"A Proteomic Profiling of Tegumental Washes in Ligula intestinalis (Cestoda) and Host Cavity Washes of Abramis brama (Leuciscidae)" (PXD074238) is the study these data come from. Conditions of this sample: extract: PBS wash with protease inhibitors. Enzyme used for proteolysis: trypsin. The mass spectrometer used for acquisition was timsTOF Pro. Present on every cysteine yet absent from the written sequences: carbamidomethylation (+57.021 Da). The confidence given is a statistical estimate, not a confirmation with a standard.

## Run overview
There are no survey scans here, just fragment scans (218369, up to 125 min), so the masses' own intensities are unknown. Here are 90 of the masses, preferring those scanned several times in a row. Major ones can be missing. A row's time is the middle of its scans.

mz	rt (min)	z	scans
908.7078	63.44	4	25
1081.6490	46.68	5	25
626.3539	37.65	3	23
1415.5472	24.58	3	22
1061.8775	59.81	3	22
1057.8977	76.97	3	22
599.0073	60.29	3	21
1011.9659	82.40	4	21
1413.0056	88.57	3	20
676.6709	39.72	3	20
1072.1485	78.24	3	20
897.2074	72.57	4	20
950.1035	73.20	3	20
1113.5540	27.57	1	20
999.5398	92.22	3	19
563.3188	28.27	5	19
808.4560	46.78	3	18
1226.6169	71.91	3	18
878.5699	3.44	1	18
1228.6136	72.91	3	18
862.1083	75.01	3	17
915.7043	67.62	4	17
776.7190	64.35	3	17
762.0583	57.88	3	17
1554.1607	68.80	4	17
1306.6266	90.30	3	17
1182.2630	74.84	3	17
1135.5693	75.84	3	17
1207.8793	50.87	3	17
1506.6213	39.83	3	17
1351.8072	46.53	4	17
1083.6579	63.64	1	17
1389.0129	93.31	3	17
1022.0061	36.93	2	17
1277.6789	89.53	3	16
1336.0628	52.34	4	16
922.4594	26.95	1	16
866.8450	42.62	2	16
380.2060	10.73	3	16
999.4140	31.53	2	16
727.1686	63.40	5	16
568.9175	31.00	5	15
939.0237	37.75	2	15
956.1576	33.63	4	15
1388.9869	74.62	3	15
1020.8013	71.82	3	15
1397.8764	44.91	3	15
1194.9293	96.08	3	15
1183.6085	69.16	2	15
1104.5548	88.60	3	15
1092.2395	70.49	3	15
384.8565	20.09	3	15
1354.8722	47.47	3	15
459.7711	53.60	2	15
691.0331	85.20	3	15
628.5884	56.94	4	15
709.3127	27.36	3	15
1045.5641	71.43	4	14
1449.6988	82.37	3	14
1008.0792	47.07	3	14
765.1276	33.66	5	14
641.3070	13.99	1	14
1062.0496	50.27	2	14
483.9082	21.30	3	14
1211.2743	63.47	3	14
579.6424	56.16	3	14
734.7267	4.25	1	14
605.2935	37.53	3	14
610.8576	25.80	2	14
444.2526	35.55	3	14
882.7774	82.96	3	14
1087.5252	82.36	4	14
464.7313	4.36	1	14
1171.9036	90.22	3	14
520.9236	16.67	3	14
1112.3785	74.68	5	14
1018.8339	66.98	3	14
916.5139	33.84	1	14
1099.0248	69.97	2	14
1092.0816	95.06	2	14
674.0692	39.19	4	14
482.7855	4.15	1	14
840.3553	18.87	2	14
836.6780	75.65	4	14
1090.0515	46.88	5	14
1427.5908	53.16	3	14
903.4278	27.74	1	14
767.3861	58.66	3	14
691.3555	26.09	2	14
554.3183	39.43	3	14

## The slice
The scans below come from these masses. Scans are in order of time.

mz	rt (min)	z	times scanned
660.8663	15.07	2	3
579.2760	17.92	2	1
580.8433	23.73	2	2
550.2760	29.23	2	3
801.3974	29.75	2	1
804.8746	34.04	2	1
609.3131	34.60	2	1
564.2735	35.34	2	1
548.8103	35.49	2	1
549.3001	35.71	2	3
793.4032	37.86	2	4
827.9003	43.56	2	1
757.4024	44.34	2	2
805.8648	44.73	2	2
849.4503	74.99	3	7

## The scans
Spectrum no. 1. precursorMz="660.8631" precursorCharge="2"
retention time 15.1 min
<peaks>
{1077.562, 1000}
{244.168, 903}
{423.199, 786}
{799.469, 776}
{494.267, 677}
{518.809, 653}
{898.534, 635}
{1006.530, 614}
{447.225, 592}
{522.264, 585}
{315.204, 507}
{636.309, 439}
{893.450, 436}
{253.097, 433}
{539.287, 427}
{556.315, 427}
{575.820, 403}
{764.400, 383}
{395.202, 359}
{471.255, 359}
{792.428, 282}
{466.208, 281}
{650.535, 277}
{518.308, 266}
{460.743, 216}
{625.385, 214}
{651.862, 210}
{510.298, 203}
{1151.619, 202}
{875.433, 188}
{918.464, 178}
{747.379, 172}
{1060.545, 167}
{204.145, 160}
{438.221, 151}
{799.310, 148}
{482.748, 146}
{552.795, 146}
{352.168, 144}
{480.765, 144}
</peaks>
Proposed peptide: no confident match

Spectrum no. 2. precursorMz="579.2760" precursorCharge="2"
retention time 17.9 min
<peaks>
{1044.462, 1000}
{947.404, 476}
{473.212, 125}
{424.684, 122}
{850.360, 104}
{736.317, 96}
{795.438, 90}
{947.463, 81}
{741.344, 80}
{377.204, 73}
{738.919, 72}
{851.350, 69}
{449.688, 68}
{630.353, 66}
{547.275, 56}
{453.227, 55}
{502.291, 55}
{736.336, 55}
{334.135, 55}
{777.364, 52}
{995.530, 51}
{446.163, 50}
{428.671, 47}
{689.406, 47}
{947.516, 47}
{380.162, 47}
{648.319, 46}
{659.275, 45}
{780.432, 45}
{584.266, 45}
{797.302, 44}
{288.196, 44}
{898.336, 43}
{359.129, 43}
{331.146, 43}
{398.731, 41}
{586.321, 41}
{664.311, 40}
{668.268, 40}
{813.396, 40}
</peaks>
Proposed peptide: unassigned

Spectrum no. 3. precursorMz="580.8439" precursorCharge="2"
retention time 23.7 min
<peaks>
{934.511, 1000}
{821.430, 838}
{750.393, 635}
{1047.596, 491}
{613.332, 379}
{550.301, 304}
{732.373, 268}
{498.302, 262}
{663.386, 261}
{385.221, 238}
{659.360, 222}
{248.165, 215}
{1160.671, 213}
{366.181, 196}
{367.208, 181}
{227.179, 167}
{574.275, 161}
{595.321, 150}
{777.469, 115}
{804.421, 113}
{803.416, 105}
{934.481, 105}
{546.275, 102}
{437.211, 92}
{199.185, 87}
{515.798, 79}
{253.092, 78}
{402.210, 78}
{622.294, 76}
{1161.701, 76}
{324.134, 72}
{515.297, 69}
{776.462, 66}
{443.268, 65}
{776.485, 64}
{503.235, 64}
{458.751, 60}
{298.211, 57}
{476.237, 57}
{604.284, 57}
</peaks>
Proposed peptide: ILIAHDIHTK (99%)
Ions assigned:
b2: 227.179
y2: 248.165
internal-HD: 253.092
internal-AHD: 324.134
internal-HDI: 366.181
y3-18: 367.208
y3: 385.221
y7-18^2+: 402.210
y8-18^2+: 458.751
y4: 498.302
internal-HDIH: 503.235
y9-18^2+: 515.297
y9-18^2+ isotope: 515.798
y5-18: 595.321
y5: 613.332
b6: 663.386
y6-18: 732.373
y6: 750.393
b7: 776.462
y7-18: 803.416
y7: 821.430
y8: 934.511
y9: 1047.596

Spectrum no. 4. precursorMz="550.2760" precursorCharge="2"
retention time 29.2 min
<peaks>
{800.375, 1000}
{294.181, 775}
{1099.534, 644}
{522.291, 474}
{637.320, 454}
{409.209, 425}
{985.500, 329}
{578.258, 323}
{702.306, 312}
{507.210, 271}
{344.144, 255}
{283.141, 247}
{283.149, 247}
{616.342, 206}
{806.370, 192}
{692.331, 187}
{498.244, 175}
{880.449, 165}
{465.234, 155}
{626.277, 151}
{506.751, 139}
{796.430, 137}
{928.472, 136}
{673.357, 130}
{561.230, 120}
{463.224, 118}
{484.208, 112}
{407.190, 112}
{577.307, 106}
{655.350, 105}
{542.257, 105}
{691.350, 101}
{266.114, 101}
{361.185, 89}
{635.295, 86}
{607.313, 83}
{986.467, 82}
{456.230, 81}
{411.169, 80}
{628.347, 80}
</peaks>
Proposed peptide: NGKYDLDFK (99%)
Ions assigned:
b3-17: 283.141
y2: 294.181
internal-DLD: 344.144
internal-KYD: 407.190
y3: 409.209
y7-17^2+: 456.230
internal-YDLD: 507.210
y4: 522.291
b5-17: 561.230
b5: 578.258
y5: 637.320
b6: 691.350
y6: 800.375
b7: 806.370
y7: 928.472
y8: 985.500

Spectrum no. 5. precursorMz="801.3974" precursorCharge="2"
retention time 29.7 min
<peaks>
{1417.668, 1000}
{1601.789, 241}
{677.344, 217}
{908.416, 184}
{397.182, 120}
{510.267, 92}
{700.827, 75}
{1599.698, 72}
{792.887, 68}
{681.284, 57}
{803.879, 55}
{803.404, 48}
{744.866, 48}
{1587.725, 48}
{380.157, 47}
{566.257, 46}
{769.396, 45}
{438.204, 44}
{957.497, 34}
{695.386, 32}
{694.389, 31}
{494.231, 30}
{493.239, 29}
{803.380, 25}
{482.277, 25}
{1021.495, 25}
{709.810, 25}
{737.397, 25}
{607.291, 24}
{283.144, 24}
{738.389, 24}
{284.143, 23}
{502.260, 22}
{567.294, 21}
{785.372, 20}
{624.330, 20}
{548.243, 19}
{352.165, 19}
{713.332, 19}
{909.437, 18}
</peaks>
Proposed peptide: LAPGQNINIDQM[Oxidation]SGK (99%)
Ions assigned:
internal-PGQN: 397.182
y4: 438.204
y5-64: 502.260
internal-PGQNI: 510.267
y5-18: 548.243
y5: 566.257
y6: 681.284
b7: 694.389
y13-17^2+: 700.827
y14^2+: 744.866
p-64^2+: 769.396
p-17^2+: 792.887
y8: 908.416
y9-64: 957.497
y9: 1021.495
y13: 1417.668
p: 1601.789

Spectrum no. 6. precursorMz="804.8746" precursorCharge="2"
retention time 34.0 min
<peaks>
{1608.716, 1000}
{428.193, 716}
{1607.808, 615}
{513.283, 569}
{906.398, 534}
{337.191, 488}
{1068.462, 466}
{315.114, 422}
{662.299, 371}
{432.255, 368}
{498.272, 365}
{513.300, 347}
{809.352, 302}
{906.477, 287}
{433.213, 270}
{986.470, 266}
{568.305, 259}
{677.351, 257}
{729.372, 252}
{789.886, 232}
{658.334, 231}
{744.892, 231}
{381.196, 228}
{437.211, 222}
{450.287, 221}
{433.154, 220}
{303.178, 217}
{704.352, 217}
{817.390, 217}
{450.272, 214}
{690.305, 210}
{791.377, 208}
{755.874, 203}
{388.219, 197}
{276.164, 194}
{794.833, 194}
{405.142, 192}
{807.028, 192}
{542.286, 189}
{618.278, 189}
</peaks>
Proposed peptide: GPCIIYNEDN[Deamidated]GVTR (98%)
Ions assigned:
y2: 276.164
b3: 315.114
b4: 428.193
y4: 432.255
y6: 662.299
b6: 704.352
y9: 1068.462

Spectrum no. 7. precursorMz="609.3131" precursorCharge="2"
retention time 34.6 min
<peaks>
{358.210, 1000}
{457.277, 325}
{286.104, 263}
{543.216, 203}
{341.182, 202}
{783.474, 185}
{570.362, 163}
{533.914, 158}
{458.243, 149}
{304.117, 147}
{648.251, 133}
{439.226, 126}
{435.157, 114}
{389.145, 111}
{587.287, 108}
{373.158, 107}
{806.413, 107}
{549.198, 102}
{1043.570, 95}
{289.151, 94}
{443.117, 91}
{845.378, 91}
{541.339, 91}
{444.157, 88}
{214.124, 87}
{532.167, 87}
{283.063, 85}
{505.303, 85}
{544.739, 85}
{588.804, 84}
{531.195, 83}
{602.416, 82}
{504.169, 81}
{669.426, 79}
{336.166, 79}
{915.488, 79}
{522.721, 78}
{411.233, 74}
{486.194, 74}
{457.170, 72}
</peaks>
Proposed peptide: SSEMNVLVPNK (99%)
Ions assigned:
b3-18: 286.104
b3: 304.117
y3-17: 341.182
y3: 358.210
b4: 435.157
y4: 457.277
internal-MNVL: 458.243
b5-18: 531.195
b5-17: 532.167
b5: 549.198
y5: 570.362
y6: 669.426
y7: 783.474
y9: 1043.570

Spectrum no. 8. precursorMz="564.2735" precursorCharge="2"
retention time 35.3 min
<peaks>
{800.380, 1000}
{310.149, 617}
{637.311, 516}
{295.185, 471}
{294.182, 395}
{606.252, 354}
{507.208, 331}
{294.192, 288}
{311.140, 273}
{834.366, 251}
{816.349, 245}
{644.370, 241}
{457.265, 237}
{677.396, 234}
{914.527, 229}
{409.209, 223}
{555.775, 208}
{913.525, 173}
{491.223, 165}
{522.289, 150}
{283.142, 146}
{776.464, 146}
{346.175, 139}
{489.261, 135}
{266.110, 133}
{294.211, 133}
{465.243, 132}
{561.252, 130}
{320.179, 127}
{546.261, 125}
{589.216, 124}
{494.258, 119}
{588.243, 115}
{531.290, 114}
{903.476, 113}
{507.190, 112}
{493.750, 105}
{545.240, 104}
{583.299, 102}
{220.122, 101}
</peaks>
Compared with scan 4, the neutral mass is about 28.00 Da heavier. Shared peaks include scan 4's y2, y3, y4, y5 and y6. Shifted by that mass: scan 4's b5 to 606.252, b7 to 834.366.
Proposed peptide: [Formyl]-NGKYDLDFK (90%)
Ions assigned:
y2: 294.182
b3-18: 310.149
b3-17: 311.140
y3: 409.209
b4: 491.223
internal-YDLD: 507.208
y4: 522.289
b5-18: 588.243
b5-17: 589.216
b5: 606.252
y5: 637.311
y6: 800.380
b7-18: 816.349
b7: 834.366

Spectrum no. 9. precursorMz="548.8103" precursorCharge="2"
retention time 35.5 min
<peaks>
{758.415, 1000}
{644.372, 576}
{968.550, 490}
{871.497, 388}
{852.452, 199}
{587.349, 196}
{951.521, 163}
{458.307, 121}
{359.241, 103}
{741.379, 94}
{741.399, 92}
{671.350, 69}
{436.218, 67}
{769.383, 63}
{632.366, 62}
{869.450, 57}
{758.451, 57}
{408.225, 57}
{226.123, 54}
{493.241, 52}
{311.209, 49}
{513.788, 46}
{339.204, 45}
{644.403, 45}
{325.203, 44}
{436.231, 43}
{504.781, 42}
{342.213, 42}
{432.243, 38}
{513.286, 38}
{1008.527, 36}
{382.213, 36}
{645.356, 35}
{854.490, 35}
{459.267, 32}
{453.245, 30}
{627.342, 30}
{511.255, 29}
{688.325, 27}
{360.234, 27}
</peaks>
Proposed peptide: AGPLNGEVALR (99%)
Ions assigned:
a4: 311.209
b4: 339.204
y3-17: 342.213
y3: 359.241
b5-17: 436.218
b5: 453.245
y4: 458.307
b6-17: 493.241
y10-17^2+: 504.781
y10^2+: 513.286
y10^2+ isotope: 513.788
y5: 587.349
y6-17: 627.342
y6: 644.372
y7-17: 741.379
y7: 758.415
y8: 871.497
y9-17: 951.521
y9: 968.550

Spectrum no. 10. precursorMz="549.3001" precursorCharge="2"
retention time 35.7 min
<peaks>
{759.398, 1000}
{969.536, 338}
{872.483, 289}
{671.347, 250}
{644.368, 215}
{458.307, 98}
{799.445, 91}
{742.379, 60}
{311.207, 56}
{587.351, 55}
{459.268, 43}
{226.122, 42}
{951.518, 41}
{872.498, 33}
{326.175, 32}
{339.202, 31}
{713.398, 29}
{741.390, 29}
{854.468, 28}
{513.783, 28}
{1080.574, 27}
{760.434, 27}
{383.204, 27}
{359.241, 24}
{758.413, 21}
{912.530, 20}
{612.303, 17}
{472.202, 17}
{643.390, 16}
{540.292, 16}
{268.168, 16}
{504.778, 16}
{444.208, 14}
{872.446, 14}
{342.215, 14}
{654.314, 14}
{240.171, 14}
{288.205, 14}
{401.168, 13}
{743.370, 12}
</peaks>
Compared with scan 9, this peptide measures about 0.98 Da heavier. The peaks in common include that scan's b4, y3, y4, y5 and y6. Shifted by that mass, divided by the ion's charge: scan 9's y7 to 759.398, y8 to 872.483, y9 to 969.536, y10^2+ to 513.783.
Proposed peptide: AGPLN[Deamidated]GEVALR (99%)
Ions assigned:
internal-GPL: 268.168
y2: 288.205
a4: 311.207
b4: 339.202
y3-17: 342.215
y3: 359.241
internal-N[Deamidated]GEV: 401.168
y4: 458.307
y10-18^2+: 504.778
y10^2+: 513.783
p-18^2+: 540.292
y5: 587.351
y6: 644.368
y7-18: 741.390
y7-17: 742.379
y7: 759.398
y8-18: 854.468
y8: 872.483
y9-18: 951.518
y9: 969.536

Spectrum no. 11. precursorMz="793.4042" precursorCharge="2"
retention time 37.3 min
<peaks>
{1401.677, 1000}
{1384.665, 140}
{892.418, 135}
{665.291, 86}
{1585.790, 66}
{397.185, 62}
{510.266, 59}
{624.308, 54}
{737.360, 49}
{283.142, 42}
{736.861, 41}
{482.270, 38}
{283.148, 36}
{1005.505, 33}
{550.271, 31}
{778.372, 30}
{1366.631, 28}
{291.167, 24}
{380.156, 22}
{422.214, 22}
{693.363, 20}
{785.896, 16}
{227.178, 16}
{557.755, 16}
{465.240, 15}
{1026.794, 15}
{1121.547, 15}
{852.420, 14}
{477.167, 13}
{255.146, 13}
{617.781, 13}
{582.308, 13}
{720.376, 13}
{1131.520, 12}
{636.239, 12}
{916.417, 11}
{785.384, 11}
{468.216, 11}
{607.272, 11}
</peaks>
Compared with scan 5, the neutral mass is about 15.99 Da lighter. Shifted by that mass: scan 5's y4 to 422.214, y5 to 550.271, y6 to 665.291, y8 to 892.418, y9 to 1005.505.
Proposed peptide: LAPGQNINIDQMSGK (99%)
Ions assigned:
internal-PGQ: 283.142
y3: 291.167
internal-PGQN: 397.185
y4: 422.214
internal-PGQNI: 510.266
y5: 550.271
y11^2+: 624.308
y6: 665.291
y14^2+: 736.861
y14^2+ isotope: 737.360
y7: 778.372
y8: 892.418
y9: 1005.505
y13-17: 1384.665
y13: 1401.677

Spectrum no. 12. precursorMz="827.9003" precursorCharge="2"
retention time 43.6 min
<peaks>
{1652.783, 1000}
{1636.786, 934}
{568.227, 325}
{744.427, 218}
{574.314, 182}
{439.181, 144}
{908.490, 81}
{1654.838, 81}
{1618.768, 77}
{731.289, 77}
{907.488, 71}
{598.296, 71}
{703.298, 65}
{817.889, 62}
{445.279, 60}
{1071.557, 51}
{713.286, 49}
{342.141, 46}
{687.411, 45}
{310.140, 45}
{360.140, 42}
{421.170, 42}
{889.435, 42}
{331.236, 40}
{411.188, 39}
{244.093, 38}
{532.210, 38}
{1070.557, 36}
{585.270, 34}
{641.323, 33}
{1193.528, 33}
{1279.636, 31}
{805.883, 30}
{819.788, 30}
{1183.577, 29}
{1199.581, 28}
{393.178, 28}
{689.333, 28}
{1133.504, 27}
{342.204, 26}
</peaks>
Proposed peptide: QPTEEYYGIENLAK (99%)
Ions assigned:
b3-17: 310.140
y3: 331.236
internal-TEE: 360.140
b4-17: 439.181
y4: 445.279
b5-17: 568.227
y5: 574.314
y6: 687.411
b6-17: 731.289
y7: 744.427
y8: 907.488
y8 isotope: 908.490
y9: 1070.557
y10: 1199.581

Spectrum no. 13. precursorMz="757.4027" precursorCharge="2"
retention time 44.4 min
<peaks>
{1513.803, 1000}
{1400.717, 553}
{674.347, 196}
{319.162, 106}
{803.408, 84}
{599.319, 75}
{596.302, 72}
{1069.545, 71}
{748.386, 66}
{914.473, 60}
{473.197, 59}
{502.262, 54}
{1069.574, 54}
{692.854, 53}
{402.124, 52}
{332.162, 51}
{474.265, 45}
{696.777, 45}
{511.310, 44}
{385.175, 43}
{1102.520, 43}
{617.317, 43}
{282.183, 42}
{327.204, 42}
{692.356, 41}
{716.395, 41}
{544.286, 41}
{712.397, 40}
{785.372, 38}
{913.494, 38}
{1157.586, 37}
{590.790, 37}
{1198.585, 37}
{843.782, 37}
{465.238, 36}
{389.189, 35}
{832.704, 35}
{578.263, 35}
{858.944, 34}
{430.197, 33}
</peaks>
Proposed peptide: IPFSGPIQGGLQDGK (99%)
Ions assigned:
y3: 319.162
internal-PFS: 332.162
y4-17: 430.197
b5: 502.262
b6: 599.319
y6: 617.317
y7: 674.347
y14-17^2+: 692.356
y14-17^2+ isotope: 692.854
b7: 712.397
p-18^2+: 748.386
y8-17: 785.372
y11: 1069.574
y14: 1400.717
p: 1513.803

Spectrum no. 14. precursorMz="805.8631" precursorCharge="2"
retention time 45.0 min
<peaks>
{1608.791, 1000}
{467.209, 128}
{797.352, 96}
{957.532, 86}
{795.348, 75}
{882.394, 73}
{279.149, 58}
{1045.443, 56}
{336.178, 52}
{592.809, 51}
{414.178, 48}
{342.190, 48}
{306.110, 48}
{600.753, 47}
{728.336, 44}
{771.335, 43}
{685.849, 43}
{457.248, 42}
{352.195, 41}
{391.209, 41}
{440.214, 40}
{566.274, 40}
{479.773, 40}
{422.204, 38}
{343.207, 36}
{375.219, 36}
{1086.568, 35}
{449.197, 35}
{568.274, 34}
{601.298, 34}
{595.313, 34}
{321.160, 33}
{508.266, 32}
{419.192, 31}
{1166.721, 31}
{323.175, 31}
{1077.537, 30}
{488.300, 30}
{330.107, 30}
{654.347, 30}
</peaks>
Proposed peptide: [Formyl]-HIGMVYSGMGPDYR (35%)
Ions assigned:
b2: 279.149
y2-17: 321.160
b4-18: 449.197
b4: 467.209
b5: 566.274
y7: 795.348
p-17^2+: 797.352
y8: 882.394
y9: 1045.443

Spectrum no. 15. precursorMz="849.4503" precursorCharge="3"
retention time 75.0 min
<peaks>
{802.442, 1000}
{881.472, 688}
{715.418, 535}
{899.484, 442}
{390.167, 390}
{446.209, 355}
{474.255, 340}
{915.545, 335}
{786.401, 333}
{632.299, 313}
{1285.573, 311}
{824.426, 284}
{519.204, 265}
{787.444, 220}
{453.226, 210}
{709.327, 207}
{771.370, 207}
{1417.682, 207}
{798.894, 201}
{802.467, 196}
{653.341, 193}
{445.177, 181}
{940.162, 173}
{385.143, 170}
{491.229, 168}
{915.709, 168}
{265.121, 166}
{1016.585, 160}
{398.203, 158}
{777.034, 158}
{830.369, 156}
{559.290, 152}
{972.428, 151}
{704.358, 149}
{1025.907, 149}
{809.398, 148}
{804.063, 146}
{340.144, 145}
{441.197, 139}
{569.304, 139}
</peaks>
Proposed peptide: MAHLFVSLPQ[Deamidated]YEITISPFNLPK (80%); alternatively MAHLFVSLPQYEITISPFNLPK via the M+1 peak (10%)
Deamidation and a 13C precursor both add about 1 Da.
Ions assigned (top candidate):
b3: 340.144
internal-PQ[Deamidated]Y: 390.167
b4: 453.226
y6: 715.418
b7: 786.401
y7: 802.442
y14^2+: 824.426
b8-18: 881.472
b8: 899.484
y8: 915.545
y9: 1016.585
b12: 1417.682

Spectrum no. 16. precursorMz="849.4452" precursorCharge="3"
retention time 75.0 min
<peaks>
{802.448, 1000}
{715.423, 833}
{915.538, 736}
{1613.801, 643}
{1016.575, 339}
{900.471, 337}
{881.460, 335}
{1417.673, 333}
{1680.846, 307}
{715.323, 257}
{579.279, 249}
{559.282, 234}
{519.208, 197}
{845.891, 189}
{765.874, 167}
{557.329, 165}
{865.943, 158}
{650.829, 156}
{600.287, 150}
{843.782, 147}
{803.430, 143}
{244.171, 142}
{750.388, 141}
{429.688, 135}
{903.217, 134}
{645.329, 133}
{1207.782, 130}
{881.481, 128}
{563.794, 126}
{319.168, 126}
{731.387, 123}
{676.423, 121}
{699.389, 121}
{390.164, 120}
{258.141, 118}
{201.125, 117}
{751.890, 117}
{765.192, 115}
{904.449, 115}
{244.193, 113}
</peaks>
Proposed peptide: MAHLFVSLPQ[Deamidated]YEITISPFNLPK (70%)
Ions assigned:
internal-PQ[Deamidated]Y: 390.164
internal-PQ[Deamidated]YE: 519.208
b5: 600.287
y6: 715.423
b13^2+: 765.874
y7: 802.448
p-17^3+: 843.782
b8-18: 881.460
y8: 915.538
y9: 1016.575
b12: 1417.673
b14-18: 1613.801

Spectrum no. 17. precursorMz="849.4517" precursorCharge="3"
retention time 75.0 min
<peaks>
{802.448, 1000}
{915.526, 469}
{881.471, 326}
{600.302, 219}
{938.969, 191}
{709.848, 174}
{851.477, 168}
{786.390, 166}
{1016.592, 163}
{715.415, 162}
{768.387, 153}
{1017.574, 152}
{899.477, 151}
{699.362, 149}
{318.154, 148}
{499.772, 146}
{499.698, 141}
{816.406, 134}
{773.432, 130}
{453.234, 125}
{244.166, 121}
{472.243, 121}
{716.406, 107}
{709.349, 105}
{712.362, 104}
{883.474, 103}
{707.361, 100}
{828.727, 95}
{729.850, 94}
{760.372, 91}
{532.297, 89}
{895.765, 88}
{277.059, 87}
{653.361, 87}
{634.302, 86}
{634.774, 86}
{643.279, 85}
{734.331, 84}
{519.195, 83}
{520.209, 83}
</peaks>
Proposed peptide: MAHLFVSLPQ[Deamidated]YEITISPFNLPK (60%); alternatively MAHLFVSLPQYEITISPFNLPK via the M+1 peak (30%)
Deamidation and a 13C precursor both add about 1 Da.
Ions assigned (top candidate):
y2: 244.166
b4: 453.234
b5: 600.302
b6: 699.362
b12^2+: 709.349
b12^2+ isotope: 709.848
y6: 715.415
b7-18: 768.387
b7: 786.390
y7: 802.448
b14^2+: 816.406
b8-18: 881.471
b8: 899.477
y8: 915.526
y9: 1016.592

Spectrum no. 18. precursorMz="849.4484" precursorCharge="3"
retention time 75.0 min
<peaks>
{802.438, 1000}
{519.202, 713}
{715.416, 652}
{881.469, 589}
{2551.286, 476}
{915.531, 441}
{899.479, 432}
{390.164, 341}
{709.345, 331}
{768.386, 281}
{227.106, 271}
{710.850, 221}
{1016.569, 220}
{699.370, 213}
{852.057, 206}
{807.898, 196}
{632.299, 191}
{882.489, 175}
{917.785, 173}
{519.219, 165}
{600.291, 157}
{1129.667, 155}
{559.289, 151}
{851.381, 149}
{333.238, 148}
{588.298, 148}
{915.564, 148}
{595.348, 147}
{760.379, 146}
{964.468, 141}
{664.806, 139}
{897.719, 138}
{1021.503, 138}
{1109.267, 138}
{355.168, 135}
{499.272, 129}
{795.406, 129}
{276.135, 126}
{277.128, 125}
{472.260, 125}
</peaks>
Proposed peptide: MAHLFVSLPQ[Deamidated]YEITISPFNLPK (70%); alternatively MAHLFVSLPQYEITISPFNLPK via the M+1 peak (10%)
Deamidation and a 13C precursor both add about 1 Da.
Ions assigned (top candidate):
internal-PQ[Deamidated]Y: 390.164
b5: 600.291
b6: 699.370
b12^2+: 709.345
y6: 715.416
b7-18: 768.386
y7: 802.438
b14-17^2+: 807.898
b8-18: 881.469
b8: 899.479
y8: 915.531
y9: 1016.569
y10: 1129.667

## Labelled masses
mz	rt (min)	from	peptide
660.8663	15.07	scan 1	unlabelled
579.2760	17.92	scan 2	unlabelled
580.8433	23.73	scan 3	ILIAHDIHTK
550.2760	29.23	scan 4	NGKYDLDFK
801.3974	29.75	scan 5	LAPGQNINIDQM[Oxidation]SGK
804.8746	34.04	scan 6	GPCIIYNEDN[Deamidated]GVTR
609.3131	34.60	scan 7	SSEMNVLVPNK
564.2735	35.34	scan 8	[Formyl]-NGKYDLDFK
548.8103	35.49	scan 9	AGPLNGEVALR
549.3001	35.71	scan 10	AGPLN[Deamidated]GEVALR
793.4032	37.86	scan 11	LAPGQNINIDQMSGK
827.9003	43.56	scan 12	QPTEEYYGIENLAK
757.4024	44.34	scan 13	IPFSGPIQGGLQDGK
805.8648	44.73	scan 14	[Formyl]-HIGMVYSGMGPDYR (only a guess)
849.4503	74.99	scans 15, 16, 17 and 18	MAHLFVSLPQ[Deamidated]YEITISPFNLPK (uncertain)